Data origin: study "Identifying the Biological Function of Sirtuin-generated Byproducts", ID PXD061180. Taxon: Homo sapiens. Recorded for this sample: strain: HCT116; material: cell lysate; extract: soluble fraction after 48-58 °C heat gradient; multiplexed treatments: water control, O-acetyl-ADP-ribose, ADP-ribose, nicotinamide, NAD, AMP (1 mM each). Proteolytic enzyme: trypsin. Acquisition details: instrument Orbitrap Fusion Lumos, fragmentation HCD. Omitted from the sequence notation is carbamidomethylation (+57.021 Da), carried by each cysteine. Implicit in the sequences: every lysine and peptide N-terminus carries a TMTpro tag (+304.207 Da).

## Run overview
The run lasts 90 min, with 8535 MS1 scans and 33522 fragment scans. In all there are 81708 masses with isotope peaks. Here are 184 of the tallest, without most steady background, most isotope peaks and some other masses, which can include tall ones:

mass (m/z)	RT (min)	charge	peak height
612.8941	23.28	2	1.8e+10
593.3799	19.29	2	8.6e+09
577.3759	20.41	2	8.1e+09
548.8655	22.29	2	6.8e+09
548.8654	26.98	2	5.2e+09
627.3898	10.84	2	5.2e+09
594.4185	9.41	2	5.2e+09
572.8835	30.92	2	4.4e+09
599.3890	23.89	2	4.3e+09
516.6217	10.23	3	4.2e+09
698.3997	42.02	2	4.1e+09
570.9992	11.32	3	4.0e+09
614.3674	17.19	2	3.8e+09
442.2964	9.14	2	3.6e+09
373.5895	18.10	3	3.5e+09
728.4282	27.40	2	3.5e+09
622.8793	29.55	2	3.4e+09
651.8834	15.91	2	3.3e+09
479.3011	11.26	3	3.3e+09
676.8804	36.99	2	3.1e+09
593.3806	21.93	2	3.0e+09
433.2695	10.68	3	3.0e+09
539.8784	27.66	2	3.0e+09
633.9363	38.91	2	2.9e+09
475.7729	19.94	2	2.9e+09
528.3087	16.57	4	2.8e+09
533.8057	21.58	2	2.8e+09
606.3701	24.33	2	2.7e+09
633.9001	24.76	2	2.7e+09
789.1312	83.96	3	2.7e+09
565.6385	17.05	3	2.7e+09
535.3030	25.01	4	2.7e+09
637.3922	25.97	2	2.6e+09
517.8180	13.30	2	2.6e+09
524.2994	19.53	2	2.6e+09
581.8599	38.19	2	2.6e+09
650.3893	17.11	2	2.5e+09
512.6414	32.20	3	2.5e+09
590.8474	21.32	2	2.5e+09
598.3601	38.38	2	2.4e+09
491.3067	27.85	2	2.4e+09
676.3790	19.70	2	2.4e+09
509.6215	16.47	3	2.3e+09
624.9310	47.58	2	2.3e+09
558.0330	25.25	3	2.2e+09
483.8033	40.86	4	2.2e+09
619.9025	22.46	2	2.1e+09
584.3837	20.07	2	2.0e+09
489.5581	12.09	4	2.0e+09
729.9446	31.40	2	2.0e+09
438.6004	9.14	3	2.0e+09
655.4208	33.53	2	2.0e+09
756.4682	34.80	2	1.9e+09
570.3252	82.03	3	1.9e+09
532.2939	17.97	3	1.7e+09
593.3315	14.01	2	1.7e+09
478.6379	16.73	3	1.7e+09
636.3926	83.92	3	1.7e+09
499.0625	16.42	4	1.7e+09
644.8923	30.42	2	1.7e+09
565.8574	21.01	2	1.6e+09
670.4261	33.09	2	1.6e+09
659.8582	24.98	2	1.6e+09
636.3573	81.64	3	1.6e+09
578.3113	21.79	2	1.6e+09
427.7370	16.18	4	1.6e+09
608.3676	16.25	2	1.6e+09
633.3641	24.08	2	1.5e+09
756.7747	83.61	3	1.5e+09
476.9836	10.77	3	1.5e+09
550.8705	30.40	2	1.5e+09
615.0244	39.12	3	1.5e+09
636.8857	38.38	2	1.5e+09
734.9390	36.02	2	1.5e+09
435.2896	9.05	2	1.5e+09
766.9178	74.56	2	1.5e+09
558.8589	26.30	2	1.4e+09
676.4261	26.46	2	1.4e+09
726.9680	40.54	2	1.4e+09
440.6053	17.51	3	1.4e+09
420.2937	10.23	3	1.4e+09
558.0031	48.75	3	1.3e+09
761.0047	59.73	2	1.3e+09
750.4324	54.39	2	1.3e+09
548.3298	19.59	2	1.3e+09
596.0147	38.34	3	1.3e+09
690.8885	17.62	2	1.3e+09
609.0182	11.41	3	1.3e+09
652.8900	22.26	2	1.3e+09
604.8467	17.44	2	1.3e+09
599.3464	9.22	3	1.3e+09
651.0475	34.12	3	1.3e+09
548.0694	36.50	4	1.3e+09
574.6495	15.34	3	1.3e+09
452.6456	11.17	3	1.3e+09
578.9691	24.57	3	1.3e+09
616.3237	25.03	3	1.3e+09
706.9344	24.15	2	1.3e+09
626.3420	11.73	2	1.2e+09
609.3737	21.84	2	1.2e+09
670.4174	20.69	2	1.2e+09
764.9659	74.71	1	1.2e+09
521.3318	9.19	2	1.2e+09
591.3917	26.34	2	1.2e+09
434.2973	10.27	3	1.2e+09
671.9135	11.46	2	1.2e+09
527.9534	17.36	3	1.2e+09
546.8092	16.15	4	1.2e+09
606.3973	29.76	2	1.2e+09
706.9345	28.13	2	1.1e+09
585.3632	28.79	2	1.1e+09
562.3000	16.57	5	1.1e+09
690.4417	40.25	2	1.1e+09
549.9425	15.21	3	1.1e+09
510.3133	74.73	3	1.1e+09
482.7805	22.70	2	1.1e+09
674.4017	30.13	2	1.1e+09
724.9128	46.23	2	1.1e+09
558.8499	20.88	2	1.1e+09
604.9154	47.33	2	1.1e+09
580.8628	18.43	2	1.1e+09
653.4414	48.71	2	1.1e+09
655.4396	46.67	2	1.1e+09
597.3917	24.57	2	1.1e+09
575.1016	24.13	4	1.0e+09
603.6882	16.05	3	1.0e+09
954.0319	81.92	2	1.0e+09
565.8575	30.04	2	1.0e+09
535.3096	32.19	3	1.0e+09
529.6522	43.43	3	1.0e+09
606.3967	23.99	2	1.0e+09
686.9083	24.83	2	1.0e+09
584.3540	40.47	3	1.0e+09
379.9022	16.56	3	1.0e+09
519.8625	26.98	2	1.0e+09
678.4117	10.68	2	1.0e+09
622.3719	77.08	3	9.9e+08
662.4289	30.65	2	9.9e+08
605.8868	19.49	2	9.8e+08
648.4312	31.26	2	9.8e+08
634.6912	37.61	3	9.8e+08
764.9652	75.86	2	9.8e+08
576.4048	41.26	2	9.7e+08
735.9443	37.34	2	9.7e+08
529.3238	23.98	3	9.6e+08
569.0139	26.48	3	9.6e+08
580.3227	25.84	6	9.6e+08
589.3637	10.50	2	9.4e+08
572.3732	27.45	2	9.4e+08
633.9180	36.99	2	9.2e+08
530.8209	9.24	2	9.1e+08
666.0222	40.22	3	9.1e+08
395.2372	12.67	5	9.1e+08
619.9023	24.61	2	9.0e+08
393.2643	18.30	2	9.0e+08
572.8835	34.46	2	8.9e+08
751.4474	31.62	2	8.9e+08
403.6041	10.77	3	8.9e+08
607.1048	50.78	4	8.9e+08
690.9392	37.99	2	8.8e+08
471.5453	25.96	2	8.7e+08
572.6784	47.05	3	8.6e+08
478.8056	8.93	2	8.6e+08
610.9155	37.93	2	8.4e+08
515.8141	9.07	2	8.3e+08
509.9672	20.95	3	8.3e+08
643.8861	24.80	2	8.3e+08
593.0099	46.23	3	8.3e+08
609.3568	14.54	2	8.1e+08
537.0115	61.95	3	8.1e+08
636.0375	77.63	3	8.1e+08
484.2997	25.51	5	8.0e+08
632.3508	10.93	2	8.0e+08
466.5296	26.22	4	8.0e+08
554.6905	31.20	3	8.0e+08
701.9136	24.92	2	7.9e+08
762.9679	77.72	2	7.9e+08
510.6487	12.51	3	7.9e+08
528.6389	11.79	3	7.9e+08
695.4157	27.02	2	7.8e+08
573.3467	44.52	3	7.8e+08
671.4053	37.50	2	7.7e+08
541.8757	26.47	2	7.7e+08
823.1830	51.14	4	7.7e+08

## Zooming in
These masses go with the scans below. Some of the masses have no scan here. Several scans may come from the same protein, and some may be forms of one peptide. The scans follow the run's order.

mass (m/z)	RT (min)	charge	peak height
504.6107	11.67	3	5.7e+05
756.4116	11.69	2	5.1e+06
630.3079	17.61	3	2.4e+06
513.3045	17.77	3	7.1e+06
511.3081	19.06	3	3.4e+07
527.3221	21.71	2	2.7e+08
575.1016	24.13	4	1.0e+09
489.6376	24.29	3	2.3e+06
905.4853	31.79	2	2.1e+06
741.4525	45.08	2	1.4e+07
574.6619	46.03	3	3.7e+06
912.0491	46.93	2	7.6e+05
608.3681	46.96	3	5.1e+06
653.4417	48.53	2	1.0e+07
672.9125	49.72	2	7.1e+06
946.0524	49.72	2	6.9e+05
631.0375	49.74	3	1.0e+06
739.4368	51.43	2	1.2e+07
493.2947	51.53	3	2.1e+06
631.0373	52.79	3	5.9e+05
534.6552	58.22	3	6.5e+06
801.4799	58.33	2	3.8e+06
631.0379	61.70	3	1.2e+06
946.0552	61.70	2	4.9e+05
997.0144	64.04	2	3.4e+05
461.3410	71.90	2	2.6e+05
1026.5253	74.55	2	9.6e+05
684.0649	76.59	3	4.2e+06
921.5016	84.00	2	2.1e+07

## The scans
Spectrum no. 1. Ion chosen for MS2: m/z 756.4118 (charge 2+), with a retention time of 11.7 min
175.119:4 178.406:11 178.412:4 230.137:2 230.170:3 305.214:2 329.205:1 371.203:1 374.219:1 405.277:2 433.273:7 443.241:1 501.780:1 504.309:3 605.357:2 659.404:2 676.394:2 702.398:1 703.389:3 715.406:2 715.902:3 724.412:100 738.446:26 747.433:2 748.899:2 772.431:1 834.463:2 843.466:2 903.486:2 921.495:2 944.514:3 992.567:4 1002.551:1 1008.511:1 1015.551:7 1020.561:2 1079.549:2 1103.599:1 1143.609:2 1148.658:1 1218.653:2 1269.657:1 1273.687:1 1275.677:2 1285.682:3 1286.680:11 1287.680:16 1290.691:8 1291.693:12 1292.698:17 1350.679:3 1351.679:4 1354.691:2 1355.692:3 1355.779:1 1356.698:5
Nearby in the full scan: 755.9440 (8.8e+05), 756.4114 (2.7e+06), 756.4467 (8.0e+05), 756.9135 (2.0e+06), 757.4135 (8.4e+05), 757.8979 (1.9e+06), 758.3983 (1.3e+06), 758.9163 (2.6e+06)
Assigned peaks:
175.119: y_1
305.214: cleaved tag
405.277: a_1
433.273: b_1
504.309: b_2
605.357: b_3
676.394: b_4
724.412: precursor-CH4SO^2
747.433: b_5
772.431: y_8-CH4SO
834.463: b_6
843.466: y_9-CH4SO
903.486: b_7-H2O
921.495: b_7
944.514: y_10-CH4SO
992.567: a_8
1002.551: b_8-H2O
1008.511: y_10
1015.551: y_11-CH4SO
1020.561: b_8
1079.549: y_11
1103.599: b_9-CH4SO
Likeliest peptide: QATAASSVM[+15.9949]VAR (90%)
Protein: tRNA-dihydrouridine(20) synthase [NAD(P)+]-like (DUS2, Q9NX74)

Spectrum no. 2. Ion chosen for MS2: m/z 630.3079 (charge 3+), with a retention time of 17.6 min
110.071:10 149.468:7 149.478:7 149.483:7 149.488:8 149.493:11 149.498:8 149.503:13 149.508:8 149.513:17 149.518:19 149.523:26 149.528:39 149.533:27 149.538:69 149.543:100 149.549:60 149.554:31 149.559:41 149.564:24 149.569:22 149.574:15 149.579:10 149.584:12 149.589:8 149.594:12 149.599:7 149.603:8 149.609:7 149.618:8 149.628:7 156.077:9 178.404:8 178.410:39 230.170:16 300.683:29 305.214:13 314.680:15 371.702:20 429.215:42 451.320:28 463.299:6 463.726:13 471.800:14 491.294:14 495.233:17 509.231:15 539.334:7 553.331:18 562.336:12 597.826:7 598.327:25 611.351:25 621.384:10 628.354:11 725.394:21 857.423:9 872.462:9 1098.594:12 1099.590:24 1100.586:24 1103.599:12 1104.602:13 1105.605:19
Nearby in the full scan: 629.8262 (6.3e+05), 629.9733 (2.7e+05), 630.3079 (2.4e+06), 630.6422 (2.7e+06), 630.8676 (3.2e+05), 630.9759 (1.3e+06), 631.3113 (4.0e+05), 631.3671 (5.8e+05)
Assigned peaks:
110.071: H immonium
305.214: cleaved tag
314.680: b_2^2
371.702: b_3^2
429.215: b_4^2
451.320: y_1
463.299: a_1
491.294: b_1
509.231: b_5^2
611.351: y_2
628.354: b_2
725.394: y_3
857.423: b_4
872.462: y_4
Likeliest peptide: WHNDCFNCK (99%)
Protein: Four and a half LIM domains protein 2 (FHL2, Q14192)

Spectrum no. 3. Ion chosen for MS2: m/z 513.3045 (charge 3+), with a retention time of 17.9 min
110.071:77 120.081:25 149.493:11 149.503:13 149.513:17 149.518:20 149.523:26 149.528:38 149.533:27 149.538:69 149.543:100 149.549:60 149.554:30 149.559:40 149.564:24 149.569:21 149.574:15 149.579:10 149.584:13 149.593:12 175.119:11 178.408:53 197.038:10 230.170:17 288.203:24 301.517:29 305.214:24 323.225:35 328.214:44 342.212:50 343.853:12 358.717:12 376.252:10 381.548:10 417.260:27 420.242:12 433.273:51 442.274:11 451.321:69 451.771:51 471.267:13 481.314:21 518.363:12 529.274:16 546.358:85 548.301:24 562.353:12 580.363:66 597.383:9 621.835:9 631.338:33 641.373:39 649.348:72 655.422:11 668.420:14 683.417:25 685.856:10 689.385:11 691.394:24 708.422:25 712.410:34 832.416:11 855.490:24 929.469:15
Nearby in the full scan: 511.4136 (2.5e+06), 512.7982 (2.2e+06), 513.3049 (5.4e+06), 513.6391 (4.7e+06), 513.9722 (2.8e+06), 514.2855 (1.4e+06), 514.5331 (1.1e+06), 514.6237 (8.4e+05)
Assigned peaks:
110.071: H immonium
120.081: F immonium
305.214: cleaved tag
342.212: b_3^2
433.273: b_1
451.321: y_1
471.267: b_5-NH3^2
518.363: a_2
546.358: b_2
562.353: y_2-H2O
580.363: y_2
655.422: a_3
683.417: b_3
691.394: y_3-NH3
708.422: y_3
855.490: y_4
Likeliest peptide: QLHFQEK (99%)
Protein: SEC23-interacting protein (SEC23IP, Q9Y6Y8)

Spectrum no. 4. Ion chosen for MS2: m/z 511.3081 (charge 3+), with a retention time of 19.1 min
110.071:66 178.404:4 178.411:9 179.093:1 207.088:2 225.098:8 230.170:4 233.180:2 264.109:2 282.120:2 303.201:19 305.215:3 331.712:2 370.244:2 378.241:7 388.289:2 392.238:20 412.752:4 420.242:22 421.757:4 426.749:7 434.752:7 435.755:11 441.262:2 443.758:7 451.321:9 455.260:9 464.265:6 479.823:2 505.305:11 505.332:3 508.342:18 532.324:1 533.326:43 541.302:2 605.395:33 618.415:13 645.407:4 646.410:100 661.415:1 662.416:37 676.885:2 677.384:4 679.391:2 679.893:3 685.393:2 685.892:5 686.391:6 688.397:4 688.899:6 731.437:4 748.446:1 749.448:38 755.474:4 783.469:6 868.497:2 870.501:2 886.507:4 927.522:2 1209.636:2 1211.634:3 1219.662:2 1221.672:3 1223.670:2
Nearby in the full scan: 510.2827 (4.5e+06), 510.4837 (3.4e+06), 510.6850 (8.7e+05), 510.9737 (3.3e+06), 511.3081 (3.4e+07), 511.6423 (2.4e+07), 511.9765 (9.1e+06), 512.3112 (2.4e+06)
Assigned peaks:
110.071: H immonium
207.088: internal HS-H2O
225.098: internal HS
264.109: internal HSG-H2O
282.120: internal HSG
303.201: y_3^2
305.215: cleaved tag
331.712: y_4^2
392.238: b_4^2
420.242: b_1
426.749: b_5-H2O^2
434.752: y_6-H2O^2
435.755: b_5^2
443.758: y_6^2
451.321: y_1
455.260: b_6-H2O^2
464.265: b_6^2
505.305: precursor-H2O^3
505.332: a_2
508.342: y_2
533.326: b_2
541.302: b_8^2
605.395: y_3
618.415: a_3
646.410: b_3
662.416: y_4
731.437: y_5-H2O
749.448: y_5
755.474: a_4
783.469: b_4
868.497: y_6-H2O
870.501: b_5
886.507: y_6
927.522: b_6
Likeliest peptide: DLLHSGPGK (99%)
Protein: Lysine-specific demethylase 3B (KDM3B, Q7LBC6)

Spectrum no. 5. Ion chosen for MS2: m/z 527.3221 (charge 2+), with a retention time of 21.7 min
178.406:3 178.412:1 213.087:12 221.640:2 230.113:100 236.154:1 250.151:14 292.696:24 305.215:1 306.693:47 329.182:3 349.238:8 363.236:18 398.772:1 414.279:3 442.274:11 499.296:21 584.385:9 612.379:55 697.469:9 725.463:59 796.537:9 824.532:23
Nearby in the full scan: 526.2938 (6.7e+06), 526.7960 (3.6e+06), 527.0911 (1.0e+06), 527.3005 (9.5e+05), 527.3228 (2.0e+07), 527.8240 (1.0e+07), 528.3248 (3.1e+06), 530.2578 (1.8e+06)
Assigned peaks:
213.087: y_2-NH3
230.113: y_2
305.215: cleaved tag
329.182: y_3
363.236: b_4^2
414.279: a_1
442.274: b_1
499.296: b_2
584.385: a_3
612.379: b_3
697.469: a_4
725.463: b_4
796.537: a_5
824.532: b_5
Likeliest peptide: HGLLVPN (95%)
Protein: Eukaryotic translation initiation factor 6 (EIF6, P56537)

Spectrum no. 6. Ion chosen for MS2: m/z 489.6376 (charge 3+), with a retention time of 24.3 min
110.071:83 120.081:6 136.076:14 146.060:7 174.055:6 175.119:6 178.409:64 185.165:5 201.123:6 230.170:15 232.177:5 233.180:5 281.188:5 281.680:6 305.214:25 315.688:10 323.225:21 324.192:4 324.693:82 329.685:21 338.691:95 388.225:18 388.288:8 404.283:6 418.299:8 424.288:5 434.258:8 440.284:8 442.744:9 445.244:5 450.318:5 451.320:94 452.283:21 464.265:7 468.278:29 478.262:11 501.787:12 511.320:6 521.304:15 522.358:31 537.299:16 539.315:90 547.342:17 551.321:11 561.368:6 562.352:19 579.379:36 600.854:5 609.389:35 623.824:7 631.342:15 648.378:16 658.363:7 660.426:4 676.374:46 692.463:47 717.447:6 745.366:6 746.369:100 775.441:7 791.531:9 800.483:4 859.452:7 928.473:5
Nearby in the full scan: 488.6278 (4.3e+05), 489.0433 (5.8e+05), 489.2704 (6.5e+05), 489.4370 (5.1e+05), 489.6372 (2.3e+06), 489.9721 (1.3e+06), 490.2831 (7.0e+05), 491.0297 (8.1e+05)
Assigned peaks:
110.071: H immonium
120.081: F immonium
281.680: y_2-NH3^2
305.214: cleaved tag
329.685: b_3-H2O^2
338.691: b_3^2
388.225: b_4^2
424.288: a_1
451.320: y_1
452.283: b_1
511.320: a_2
521.304: b_2-H2O
539.315: b_2
561.368: y_2-H2O
562.352: y_2-NH3
579.379: y_2
648.378: a_3
658.363: b_3-H2O
676.374: b_3
692.463: y_3
775.441: b_4
791.531: y_4
Likeliest peptide: FSHVLQK (98%)
Protein: Brefeldin A-inhibited guanine nucleotide-exchange protein 2 (ARFGEF2, Q9Y6D5)

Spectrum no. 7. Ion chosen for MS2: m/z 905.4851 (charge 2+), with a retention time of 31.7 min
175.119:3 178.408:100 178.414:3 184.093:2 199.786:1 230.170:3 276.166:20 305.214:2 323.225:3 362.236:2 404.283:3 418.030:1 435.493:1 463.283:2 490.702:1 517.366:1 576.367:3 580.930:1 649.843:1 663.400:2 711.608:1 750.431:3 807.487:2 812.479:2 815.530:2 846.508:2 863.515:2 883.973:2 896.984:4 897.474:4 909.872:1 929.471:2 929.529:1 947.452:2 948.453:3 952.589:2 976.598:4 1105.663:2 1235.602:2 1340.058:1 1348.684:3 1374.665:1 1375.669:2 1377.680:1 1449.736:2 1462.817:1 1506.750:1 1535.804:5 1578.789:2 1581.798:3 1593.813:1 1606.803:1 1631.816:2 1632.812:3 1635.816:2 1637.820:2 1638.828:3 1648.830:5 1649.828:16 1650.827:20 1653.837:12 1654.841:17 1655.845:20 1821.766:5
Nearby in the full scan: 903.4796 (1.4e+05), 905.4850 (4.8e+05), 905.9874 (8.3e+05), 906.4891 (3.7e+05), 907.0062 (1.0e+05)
Assigned peaks:
175.119: y_1
276.166: y_2
305.214: cleaved tag
362.236: b_1
463.283: b_2
576.367: b_3
663.400: b_4
750.431: b_5
863.515: b_6
947.452: y_8
976.598: b_7
Likeliest peptide: GTLSSIIQNNSDTR (90%)
Protein: Centrosomal protein of 192 kDa (CEP192, Q8TEP8)

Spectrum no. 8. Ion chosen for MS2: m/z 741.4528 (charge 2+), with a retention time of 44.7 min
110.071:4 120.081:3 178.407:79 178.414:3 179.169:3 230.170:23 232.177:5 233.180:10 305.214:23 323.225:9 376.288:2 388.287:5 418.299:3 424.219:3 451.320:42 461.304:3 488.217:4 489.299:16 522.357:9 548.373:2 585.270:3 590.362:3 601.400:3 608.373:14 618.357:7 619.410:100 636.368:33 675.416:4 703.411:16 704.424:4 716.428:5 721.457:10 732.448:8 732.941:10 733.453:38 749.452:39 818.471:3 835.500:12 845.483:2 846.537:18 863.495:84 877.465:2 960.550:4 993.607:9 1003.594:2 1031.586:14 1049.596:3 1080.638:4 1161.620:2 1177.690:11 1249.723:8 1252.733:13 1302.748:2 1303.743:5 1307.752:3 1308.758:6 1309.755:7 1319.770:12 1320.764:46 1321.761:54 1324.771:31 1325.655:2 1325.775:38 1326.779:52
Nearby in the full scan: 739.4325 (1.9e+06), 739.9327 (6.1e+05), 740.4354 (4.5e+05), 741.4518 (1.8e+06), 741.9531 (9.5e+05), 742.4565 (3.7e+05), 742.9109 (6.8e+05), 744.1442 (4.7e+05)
Assigned peaks:
120.081: F immonium
305.214: cleaved tag
451.320: y_1
461.304: a_2
489.299: b_2
522.357: y_2
601.400: y_3-H2O
608.373: a_3
618.357: b_3-H2O
619.410: y_3
636.368: b_3
716.428: y_4-NH3
721.457: a_4
732.448: precursor-H2O^2
732.941: precursor-NH3^2
733.453: y_4
749.452: b_4
835.500: a_5
845.483: b_5-H2O
846.537: y_5
863.495: b_5
960.550: b_6
993.607: y_6
1003.594: a_7
1031.586: b_7
1080.638: y_7
Likeliest peptide: PSFLNPAK (99%)
Protein: Phospholipase DDHD1 (DDHD1, Q8NEL9)

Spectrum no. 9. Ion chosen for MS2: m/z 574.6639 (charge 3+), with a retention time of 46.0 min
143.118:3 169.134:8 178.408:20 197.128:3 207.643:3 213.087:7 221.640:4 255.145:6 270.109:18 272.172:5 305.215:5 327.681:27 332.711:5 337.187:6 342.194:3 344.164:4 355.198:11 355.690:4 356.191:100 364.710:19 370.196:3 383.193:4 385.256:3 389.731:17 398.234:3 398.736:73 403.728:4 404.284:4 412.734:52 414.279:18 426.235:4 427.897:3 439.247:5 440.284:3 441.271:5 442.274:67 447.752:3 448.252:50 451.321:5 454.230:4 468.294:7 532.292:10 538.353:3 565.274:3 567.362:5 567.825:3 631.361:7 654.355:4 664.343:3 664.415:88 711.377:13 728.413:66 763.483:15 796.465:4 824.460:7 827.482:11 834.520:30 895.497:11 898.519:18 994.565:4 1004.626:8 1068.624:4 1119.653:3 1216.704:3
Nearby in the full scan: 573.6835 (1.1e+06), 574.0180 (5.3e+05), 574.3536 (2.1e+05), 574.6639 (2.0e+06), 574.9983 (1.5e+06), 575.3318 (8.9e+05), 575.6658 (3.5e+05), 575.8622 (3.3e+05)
Assigned peaks:
169.134: internal VP-CO
197.128: internal VP
213.087: internal PD
221.640: b_1^2
255.145: y_2-NH3
270.109: internal PDG
272.172: y_2
305.215: cleaved tag
327.681: b_3^2
332.711: y_6-CH4SO^2
344.164: internal PVM[+15.9949]
356.191: b_4^2
364.710: y_6^2
383.193: internal PDGI
385.256: y_3
403.728: b_5-H2O^2
412.734: b_5^2
414.279: a_1
439.247: b_6-H2O^2
442.274: b_1
448.252: b_6^2
454.230: internal PDGIA
468.294: y_4-CH4SO
532.292: y_4
567.362: y_5-CH4SO
631.361: y_5
654.355: b_3
664.415: y_6-CH4SO
711.377: b_4
728.413: y_6
763.483: y_7-CH4SO
796.465: a_5
824.460: b_5
827.482: y_7
834.520: y_8-CH4SO
895.497: b_6
898.519: y_8
994.565: b_7
1004.626: y_10-CH4SO
1068.624: y_10
1119.653: y_11-CH4SO
1216.704: y_12-CH4SO
Likeliest peptide: HPDGIAVPVM[+15.9949]LPR (99%)
Protein: tRNA (carboxymethyluridine(34)-5-O)-methyltransferase ALKBH8 (ALKBH8, Q96BT7)

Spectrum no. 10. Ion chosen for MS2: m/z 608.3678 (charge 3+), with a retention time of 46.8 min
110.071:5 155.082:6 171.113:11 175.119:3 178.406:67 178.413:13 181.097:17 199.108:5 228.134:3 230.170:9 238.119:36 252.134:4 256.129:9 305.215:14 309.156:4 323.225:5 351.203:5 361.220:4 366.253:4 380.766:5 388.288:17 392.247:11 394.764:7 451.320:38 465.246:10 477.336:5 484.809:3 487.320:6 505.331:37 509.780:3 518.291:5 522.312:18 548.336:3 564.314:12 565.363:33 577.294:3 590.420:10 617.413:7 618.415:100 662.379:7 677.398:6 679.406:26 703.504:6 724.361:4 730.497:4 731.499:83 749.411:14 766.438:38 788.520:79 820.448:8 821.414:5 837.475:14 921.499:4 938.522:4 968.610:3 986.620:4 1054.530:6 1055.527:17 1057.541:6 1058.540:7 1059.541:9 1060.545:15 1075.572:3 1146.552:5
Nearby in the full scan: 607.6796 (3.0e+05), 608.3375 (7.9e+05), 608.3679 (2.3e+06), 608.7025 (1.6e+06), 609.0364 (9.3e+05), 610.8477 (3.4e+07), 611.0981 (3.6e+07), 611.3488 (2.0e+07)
Assigned peaks:
155.082: internal GP
171.113: internal LG
181.097: internal PT-H2O
199.108: internal PT
238.119: internal GPT-H2O
256.129: internal GPT
305.215: cleaved tag
392.247: b_1
451.320: y_1
477.336: a_2
487.320: b_2-H2O
505.331: b_2
509.780: y_7-NH3^2
518.291: y_7^2
548.336: y_2-NH3
565.363: y_2
590.420: a_3
618.415: b_3
662.379: y_3-NH3
679.406: y_3
703.504: a_4
731.499: b_4
749.411: y_4-NH3
766.438: y_4
788.520: b_5
820.448: y_5-NH3
837.475: y_5
921.499: y_6-NH3
938.522: y_6
968.610: b_7-H2O
986.620: b_7
1075.572: y_8-NH3
Likeliest peptide: SLLLGPTASNNK (99%)
Protein: Lysine-specific demethylase 3B (KDM3B, Q7LBC6)

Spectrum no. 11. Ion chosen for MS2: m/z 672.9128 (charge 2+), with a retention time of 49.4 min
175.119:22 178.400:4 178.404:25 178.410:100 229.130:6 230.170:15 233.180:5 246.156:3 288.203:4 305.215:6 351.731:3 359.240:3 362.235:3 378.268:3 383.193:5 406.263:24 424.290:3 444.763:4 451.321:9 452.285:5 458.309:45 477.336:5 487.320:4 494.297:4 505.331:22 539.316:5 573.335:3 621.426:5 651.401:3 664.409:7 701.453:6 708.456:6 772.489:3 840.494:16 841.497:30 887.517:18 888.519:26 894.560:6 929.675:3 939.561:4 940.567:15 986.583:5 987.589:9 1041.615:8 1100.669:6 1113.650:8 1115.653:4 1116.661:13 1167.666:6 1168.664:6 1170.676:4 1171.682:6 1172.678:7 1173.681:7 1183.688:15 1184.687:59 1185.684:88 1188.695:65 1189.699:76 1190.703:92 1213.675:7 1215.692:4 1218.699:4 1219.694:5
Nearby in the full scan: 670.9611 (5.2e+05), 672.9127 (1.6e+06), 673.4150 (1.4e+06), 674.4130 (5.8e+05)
Assigned peaks:
175.119: y_1
229.130: y_2-NH3
246.156: y_2
305.215: cleaved tag
359.240: y_3
378.268: a_1
383.193: internal PVAD
406.263: b_1
458.309: y_4
477.336: a_2
487.320: b_2-H2O
505.331: b_2
573.335: y_5
701.453: b_4
772.489: b_5
840.494: y_8
887.517: b_6
939.561: y_9
986.583: b_7
Likeliest peptide: TVPVADVLAR (99%)
Protein: Protein FAM83G (FAM83G, A6ND36)

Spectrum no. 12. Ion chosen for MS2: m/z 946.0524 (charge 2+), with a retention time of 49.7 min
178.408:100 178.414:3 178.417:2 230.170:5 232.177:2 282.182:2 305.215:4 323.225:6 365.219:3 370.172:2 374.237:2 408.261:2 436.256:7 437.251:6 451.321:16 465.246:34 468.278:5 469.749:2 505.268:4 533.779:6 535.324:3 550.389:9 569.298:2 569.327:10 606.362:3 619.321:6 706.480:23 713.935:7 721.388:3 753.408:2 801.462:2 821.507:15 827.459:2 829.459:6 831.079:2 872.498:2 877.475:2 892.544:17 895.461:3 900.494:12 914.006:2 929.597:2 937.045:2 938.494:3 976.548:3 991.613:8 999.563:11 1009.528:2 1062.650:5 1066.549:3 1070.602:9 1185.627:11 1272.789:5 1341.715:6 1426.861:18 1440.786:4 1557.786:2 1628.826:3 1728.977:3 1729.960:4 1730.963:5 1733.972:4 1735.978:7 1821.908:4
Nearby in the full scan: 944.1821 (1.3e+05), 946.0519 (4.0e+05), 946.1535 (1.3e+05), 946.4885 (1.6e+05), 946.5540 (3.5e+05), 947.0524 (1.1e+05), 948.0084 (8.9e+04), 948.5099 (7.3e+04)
Assigned peaks:
282.182: internal PLA
305.215: cleaved tag
365.219: internal PGPL
436.256: internal PGPLA
437.251: a_1
451.321: y_1
465.246: b_1
535.324: internal PGPLAV
550.389: y_2
619.321: b_3
706.480: y_4
713.935: y_12^2
801.462: a_5
821.507: y_5
829.459: b_5
872.498: a_6
892.544: y_6
900.494: b_6
937.045: precursor-H2O^2
991.613: y_7
999.563: b_7
1062.650: y_8
1070.602: b_8
1185.627: b_9
1272.789: y_10
1341.715: b_11
1426.861: y_12
1440.786: b_12
Likeliest peptide: CPGPLAVAN[+0.9840]GVVK (99%)
Protein: SEC23-interacting protein (SEC23IP, Q9Y6Y8)

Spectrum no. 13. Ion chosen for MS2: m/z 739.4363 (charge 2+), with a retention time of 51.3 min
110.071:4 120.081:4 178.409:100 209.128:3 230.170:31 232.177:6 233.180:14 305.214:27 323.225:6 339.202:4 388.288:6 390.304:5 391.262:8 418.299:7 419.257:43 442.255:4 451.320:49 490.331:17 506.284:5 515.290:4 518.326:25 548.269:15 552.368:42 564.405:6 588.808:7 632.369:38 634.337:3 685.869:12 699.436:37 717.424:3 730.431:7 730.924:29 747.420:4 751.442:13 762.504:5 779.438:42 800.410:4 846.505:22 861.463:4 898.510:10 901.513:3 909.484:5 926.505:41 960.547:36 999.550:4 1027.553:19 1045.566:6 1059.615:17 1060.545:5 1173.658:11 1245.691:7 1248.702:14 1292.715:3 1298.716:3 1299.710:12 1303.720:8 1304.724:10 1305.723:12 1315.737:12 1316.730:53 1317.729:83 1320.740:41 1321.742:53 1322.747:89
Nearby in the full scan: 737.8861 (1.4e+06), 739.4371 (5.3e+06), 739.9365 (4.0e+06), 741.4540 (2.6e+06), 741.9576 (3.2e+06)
Assigned peaks:
120.081: F immonium
305.214: cleaved tag
391.262: a_1
419.257: b_1
451.320: y_1
490.331: a_2
518.326: b_2
552.368: y_2
632.369: b_3
699.436: y_3
730.431: precursor-H2O^2
730.924: precursor-NH3^2
751.442: a_4
779.438: b_4
846.505: y_4
898.510: a_5
909.484: b_5-NH3
926.505: b_5
960.547: y_5
1027.553: b_6
1059.615: y_6
Likeliest peptide: NVNFFTK (99%)
Protein: Signal transducer and activator of transcription 3 (STAT3, P40763)

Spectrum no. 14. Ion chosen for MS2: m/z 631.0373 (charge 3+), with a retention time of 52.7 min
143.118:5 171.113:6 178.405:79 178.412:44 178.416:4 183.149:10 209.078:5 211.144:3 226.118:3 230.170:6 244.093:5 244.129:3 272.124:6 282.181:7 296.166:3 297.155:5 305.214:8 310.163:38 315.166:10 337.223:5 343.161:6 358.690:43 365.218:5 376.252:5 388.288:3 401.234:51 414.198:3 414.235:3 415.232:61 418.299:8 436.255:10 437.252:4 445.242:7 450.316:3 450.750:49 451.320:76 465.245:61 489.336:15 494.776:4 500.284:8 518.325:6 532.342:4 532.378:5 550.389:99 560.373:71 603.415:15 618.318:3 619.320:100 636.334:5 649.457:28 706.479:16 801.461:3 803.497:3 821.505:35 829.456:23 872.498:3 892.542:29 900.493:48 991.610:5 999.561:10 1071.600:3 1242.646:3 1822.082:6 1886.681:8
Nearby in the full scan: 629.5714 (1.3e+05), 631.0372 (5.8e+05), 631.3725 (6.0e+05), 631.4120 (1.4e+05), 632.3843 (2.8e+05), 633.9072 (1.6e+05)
The same neutral mass as scan 12, at another charge, but 3 min later. The peaks in common include that scan's b_6, b_7, y_1, y_2, y_4, y_5, y_6 and y_7.
Assigned peaks:
143.118: internal AV-CO
171.113: internal AV
183.149: internal PL-CO
211.144: internal PL
244.093: internal AN[+0.9840]G
272.124: internal N[+0.9840]GV
282.181: internal PLA
305.214: cleaved tag
343.161: internal VAN[+0.9840]G
365.218: internal PGPL
436.255: internal PGPLA
437.252: a_1
451.320: y_1
465.245: b_1
532.378: y_2-H2O
550.389: y_2
619.320: b_3
649.457: y_3
706.479: y_4
801.461: a_5
821.505: y_5
829.456: b_5
872.498: a_6
892.542: y_6
900.493: b_6
991.610: y_7
999.561: b_7
1242.646: b_10
Likeliest peptide: CPGPLAVAN[+0.9840]GVVK (99%)
Protein: SEC23-interacting protein (SEC23IP, Q9Y6Y8)

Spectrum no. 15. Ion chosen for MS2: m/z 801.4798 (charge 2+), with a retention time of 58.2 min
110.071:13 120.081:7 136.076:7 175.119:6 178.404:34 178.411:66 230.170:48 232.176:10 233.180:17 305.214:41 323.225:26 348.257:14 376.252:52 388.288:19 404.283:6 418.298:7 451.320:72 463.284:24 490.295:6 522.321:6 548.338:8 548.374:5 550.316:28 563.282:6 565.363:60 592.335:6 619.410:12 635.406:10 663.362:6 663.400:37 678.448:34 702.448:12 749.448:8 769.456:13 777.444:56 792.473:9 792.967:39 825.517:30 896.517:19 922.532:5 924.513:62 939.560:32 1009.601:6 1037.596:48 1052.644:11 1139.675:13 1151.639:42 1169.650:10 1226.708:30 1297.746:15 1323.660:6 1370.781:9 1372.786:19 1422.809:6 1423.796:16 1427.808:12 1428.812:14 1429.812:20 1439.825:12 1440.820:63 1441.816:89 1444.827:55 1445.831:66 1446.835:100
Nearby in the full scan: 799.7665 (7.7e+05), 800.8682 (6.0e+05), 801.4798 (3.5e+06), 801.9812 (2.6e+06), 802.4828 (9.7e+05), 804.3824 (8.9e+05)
Assigned peaks:
120.081: F immonium
305.214: cleaved tag
348.257: a_1
376.252: b_1
451.320: y_1
463.284: b_2
522.321: a_3
548.338: y_2-NH3
550.316: b_3
565.363: y_2
635.406: a_4
663.400: b_4
678.448: y_3
749.448: a_5
777.444: b_5
792.473: precursor-H2O^2
792.967: precursor-NH3^2
825.517: y_4
896.517: a_6
922.532: y_5-NH3
924.513: b_6
939.560: y_5
1009.601: a_7
1037.596: b_7
1052.644: y_6
1139.675: y_7
1151.639: b_8
1226.708: y_8
Likeliest peptide: ASSLNFLNK (99%)
Protein: Kinesin light chain 2 (KLC2, Q9H0B6)

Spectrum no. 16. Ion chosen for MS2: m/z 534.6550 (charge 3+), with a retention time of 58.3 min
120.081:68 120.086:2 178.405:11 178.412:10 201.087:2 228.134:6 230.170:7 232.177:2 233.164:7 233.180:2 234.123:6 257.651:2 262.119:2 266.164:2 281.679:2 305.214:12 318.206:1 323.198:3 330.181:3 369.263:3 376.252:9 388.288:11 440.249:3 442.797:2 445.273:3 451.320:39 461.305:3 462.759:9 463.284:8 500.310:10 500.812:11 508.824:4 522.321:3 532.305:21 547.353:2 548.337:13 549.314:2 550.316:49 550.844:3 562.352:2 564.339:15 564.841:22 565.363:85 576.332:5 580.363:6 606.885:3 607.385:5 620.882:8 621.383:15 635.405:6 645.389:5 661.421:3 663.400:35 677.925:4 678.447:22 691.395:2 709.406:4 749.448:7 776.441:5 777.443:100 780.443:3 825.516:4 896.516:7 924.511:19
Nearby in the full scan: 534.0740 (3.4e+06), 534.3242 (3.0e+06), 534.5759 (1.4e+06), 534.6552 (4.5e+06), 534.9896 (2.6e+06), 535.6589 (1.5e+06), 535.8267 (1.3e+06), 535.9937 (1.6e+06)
Same neutral mass as scan 15, at another charge and at about the same time. Shared peaks include scan 15's b_3, b_4, b_5, b_6, y_1, y_2, y_3 and y_4.
Assigned peaks:
120.081: F immonium
228.134: internal LN
234.123: internal NF-CO
262.119: internal NF
305.214: cleaved tag
376.252: b_1
445.273: b_2-H2O
451.320: y_1
463.284: b_2
522.321: a_3
532.305: b_3-H2O
547.353: y_2-H2O
548.337: y_2-NH3
550.316: b_3
565.363: y_2
635.405: a_4
645.389: b_4-H2O
661.421: y_3-NH3
663.400: b_4
678.447: y_3
749.448: a_5
777.443: b_5
825.516: y_4
896.516: a_6
924.511: b_6
Likeliest peptide: ASSLNFLNK (99%)
Protein: Kinesin light chain 2 (KLC2, Q9H0B6)

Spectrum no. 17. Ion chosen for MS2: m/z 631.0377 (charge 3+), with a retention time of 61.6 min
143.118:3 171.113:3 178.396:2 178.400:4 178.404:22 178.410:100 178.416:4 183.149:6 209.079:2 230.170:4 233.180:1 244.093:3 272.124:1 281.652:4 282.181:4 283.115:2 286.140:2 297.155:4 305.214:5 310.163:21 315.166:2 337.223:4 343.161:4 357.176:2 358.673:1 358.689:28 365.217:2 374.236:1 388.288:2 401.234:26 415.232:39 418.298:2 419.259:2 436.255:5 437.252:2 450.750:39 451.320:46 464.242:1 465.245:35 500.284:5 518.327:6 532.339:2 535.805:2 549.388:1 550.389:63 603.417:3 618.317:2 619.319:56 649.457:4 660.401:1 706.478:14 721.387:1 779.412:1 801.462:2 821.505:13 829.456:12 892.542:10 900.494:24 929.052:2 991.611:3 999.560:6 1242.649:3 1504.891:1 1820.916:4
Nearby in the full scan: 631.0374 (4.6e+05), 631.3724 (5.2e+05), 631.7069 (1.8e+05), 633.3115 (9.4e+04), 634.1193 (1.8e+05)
Same neutral mass as scan 12, at another charge, but 12 min later. The peaks in common include that scan's b_6, b_7, y_1, y_2, y_4, y_5, y_6 and y_7.
Assigned peaks:
143.118: internal AV-CO
171.113: internal AV
244.093: internal AN[+0.9840]G
272.124: internal N[+0.9840]GV
282.181: internal PLA
286.140: internal VAN[+0.9840]
305.214: cleaved tag
343.161: internal VAN[+0.9840]G
357.176: internal AVAN[+0.9840]
365.217: internal PGPL
436.255: internal PGPLA
437.252: a_1
451.320: y_1
465.245: b_1
550.389: y_2
619.319: b_3
649.457: y_3
706.478: y_4
801.462: a_5
821.505: y_5
829.456: b_5
892.542: y_6
900.494: b_6
991.611: y_7
999.560: b_7
1242.649: b_10
Likeliest peptide: CPGPLAVAN[+0.9840]GVVK (99%)
Protein: SEC23-interacting protein (SEC23IP, Q9Y6Y8)

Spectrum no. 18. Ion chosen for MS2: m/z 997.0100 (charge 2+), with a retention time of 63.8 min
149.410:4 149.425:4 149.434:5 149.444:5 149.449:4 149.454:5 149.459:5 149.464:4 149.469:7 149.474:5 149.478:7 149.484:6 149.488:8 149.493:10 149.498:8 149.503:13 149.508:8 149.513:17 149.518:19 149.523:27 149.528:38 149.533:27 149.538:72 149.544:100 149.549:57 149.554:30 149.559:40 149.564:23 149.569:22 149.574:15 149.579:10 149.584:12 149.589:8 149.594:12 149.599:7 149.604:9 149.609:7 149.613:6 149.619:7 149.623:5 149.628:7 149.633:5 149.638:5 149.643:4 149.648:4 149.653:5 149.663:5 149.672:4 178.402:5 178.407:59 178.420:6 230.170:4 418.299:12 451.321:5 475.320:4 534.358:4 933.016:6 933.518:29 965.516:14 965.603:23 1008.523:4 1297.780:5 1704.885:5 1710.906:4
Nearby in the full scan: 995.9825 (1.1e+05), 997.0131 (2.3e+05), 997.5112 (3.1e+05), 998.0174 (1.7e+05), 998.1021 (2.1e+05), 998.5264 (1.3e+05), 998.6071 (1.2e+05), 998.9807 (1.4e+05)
Assigned peaks: none made
Likeliest peptide: not identified

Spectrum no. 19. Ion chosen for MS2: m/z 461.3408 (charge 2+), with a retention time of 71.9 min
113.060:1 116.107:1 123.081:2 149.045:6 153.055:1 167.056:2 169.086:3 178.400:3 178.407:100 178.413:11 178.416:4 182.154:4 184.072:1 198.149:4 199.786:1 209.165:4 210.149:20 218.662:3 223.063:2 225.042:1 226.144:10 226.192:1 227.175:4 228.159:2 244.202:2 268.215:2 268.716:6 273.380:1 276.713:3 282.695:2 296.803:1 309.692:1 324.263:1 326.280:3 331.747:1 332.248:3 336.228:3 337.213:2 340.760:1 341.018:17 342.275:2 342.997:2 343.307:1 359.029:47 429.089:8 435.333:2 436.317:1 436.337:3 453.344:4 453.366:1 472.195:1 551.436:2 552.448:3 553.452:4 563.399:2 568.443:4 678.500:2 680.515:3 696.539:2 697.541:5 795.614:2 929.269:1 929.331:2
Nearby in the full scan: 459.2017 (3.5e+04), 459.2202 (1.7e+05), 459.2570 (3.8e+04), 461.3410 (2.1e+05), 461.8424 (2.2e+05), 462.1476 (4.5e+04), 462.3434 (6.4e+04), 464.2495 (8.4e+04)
Assigned peaks: none made
Likeliest peptide: unassigned

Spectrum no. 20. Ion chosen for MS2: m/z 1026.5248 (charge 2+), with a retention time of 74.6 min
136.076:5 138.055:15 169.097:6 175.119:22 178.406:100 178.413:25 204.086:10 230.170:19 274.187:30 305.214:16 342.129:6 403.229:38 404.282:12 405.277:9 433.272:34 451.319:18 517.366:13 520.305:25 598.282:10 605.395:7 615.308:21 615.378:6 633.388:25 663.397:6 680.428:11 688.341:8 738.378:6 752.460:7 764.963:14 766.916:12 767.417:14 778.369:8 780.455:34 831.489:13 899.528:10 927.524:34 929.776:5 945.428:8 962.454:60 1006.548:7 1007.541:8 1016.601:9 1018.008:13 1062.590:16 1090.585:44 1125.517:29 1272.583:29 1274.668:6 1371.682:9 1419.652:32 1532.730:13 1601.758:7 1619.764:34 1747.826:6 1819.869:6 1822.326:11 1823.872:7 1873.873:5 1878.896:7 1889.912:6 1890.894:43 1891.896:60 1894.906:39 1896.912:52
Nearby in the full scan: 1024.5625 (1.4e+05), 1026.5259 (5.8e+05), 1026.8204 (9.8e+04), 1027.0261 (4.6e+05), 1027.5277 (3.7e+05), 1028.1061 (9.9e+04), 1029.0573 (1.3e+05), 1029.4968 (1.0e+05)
Assigned peaks:
136.076: Y immonium
175.119: y_1
274.187: y_2
305.214: cleaved tag
342.129: internal PDE
403.229: y_3
405.277: a_1
433.272: b_1
520.305: b_2
598.282: y_5-NH3
605.395: a_3
615.308: y_5
615.378: b_3-H2O
633.388: b_3
752.460: a_4
778.369: y_6
780.455: b_4
899.528: a_5
927.524: b_5
945.428: y_8-NH3
962.454: y_8
1018.008: precursor-NH3^2
1062.590: a_6
1090.585: b_6
1125.517: y_9
1272.583: y_10
1274.668: b_8
1419.652: y_11
1532.730: y_12
1601.758: y_13-H2O
1619.764: y_13
Likeliest peptide: QSLFFYPSYPDEVR (99%)
Protein: Arylsulfatase A (ARSA, P15289)

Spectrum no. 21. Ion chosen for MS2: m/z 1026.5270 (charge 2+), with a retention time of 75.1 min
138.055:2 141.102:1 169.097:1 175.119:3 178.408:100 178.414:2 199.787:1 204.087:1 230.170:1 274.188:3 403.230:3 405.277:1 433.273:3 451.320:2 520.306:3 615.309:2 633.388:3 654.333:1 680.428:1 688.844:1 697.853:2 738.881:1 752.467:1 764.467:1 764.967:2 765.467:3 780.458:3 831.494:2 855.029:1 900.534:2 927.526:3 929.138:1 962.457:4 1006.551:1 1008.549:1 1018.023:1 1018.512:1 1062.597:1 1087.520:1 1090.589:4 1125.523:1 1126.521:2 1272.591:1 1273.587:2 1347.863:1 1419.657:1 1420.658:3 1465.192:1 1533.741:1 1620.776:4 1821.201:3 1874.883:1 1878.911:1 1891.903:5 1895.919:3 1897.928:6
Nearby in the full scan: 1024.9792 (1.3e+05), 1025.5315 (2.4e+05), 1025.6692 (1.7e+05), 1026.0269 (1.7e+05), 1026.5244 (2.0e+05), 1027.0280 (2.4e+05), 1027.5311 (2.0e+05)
Same precursor as scan 20. Shared peaks include that scan's y_1, y_2, y_3, y_5, y_8, y_9, y_10 and y_11.
Assigned peaks:
175.119: y_1
274.188: y_2
403.230: y_3
405.277: a_1
433.273: b_1
520.306: b_2
615.309: y_5
633.388: b_3
752.467: a_4
780.458: b_4
927.526: b_5
962.457: y_8
1062.597: a_6
1090.589: b_6
1125.523: y_9
1272.591: y_10
1273.587: y_10+i
1419.657: y_11
Likeliest peptide: QSLFFYPSYPDEVR (99%)
Protein: Arylsulfatase A (ARSA, P15289)

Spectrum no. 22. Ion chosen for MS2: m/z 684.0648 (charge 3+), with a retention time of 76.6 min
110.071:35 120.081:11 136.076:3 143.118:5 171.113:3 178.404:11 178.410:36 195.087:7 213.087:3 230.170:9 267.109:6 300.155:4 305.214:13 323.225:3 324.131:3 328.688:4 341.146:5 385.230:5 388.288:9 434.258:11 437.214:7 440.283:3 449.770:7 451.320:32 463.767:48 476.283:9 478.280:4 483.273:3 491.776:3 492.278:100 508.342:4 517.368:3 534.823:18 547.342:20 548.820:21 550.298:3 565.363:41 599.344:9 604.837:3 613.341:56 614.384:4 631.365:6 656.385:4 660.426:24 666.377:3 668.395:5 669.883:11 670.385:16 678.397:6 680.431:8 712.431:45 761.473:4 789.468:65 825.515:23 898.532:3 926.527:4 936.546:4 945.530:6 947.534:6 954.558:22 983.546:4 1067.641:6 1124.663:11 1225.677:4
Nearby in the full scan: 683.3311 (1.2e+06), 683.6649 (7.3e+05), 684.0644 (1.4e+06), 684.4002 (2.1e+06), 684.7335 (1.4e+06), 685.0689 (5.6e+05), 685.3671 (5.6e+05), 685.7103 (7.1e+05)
Assigned peaks:
110.071: H immonium
120.081: F immonium
143.118: internal GI-CO
171.113: internal GI
195.087: internal HG
267.109: internal EH
300.155: internal GIE
305.214: cleaved tag
324.131: internal EHG
434.258: b_1
437.214: internal IEHG
451.320: y_1
463.767: b_5^2
483.273: b_6-H2O^2
492.278: b_6^2
547.342: b_2
548.820: b_7^2
565.363: y_2
613.341: b_8^2
631.365: y_8^2
660.426: b_3
669.883: b_9^2
670.385: b_9^2+i
678.397: precursor-NH3^3
712.431: y_3
761.473: a_4
789.468: b_4
825.515: y_4
898.532: a_5
926.527: b_5
936.546: y_5-H2O
954.558: y_5
983.546: b_6
1067.641: y_6
1124.663: y_7
1225.677: b_8
Likeliest peptide: EIIEHGIELFNK (99%)
Protein: Brefeldin A-inhibited guanine nucleotide-exchange protein 2 (ARFGEF2, Q9Y6D5)

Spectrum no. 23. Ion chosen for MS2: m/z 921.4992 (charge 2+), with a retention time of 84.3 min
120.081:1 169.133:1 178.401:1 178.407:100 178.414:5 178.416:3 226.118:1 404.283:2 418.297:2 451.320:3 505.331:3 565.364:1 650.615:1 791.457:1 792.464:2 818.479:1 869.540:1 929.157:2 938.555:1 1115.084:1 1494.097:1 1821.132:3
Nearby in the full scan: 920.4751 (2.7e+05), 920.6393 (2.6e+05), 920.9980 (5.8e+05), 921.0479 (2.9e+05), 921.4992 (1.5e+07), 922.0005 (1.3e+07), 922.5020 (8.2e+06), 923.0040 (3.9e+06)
Assigned peaks: none made
Likeliest peptide: unknown

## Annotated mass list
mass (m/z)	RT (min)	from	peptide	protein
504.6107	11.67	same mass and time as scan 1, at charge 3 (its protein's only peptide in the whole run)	QATAASSVM[+15.9949]VAR	DUS2 (rests on one peptide)
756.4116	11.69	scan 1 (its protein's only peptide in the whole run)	QATAASSVM[+15.9949]VAR	DUS2 (rests on one peptide)
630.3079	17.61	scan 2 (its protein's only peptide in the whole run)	WHNDCFNCK	FHL2 (rests on one peptide)
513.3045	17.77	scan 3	QLHFQEK	SEC23IP
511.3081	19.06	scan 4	DLLHSGPGK	KDM3B
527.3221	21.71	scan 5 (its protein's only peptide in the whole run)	HGLLVPN	EIF6 (rests on one peptide)
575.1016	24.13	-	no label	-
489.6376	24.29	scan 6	FSHVLQK	ARFGEF2
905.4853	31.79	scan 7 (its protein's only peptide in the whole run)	GTLSSIIQNNSDTR	CEP192 (rests on one peptide)
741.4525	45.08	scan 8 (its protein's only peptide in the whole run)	PSFLNPAK	DDHD1 (rests on one peptide)
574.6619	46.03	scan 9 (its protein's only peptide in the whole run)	HPDGIAVPVM[+15.9949]LPR	ALKBH8 (rests on one peptide)
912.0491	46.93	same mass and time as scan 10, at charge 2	SLLLGPTASNNK	KDM3B
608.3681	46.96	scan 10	SLLLGPTASNNK	KDM3B
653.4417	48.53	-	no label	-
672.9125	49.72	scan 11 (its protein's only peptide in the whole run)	TVPVADVLAR	FAM83G (rests on one peptide)
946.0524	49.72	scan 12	CPGPLAVAN[+0.9840]GVVK	SEC23IP
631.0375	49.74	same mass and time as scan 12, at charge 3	CPGPLAVAN[+0.9840]GVVK	SEC23IP
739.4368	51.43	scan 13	NVNFFTK	STAT3
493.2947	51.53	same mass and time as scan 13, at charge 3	NVNFFTK	STAT3
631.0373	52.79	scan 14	CPGPLAVAN[+0.9840]GVVK	SEC23IP
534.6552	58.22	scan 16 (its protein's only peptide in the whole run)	ASSLNFLNK	KLC2 (rests on one peptide)
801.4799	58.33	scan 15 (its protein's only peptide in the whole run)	ASSLNFLNK	KLC2 (rests on one peptide)
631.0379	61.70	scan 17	CPGPLAVAN[+0.9840]GVVK	SEC23IP
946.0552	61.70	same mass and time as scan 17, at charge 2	CPGPLAVAN[+0.9840]GVVK	SEC23IP
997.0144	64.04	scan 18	no label	-
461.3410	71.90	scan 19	no label	-
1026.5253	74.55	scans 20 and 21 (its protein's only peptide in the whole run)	QSLFFYPSYPDEVR	ARSA (rests on one peptide)
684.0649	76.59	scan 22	EIIEHGIELFNK	ARFGEF2
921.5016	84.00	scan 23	no label	-

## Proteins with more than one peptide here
- Scans 3, 12, 14 and 17: 2 peptides of SEC23-interacting protein (SEC23IP, Q9Y6Y8). These scans cover residues 604-623 of its 1000 residues.
- Scans 4 and 10: 2 peptides of Lysine-specific demethylase 3B (KDM3B, Q7LBC6). These scans cover residues 1276-1287 and 1295-1303 of its 1761 residues.
- Scans 6 and 22: 2 peptides of Brefeldin A-inhibited guanine nucleotide-exchange protein 2 (ARFGEF2, Q9Y6D5). These scans cover residues 366-372 and 645-656 of its 1785 residues.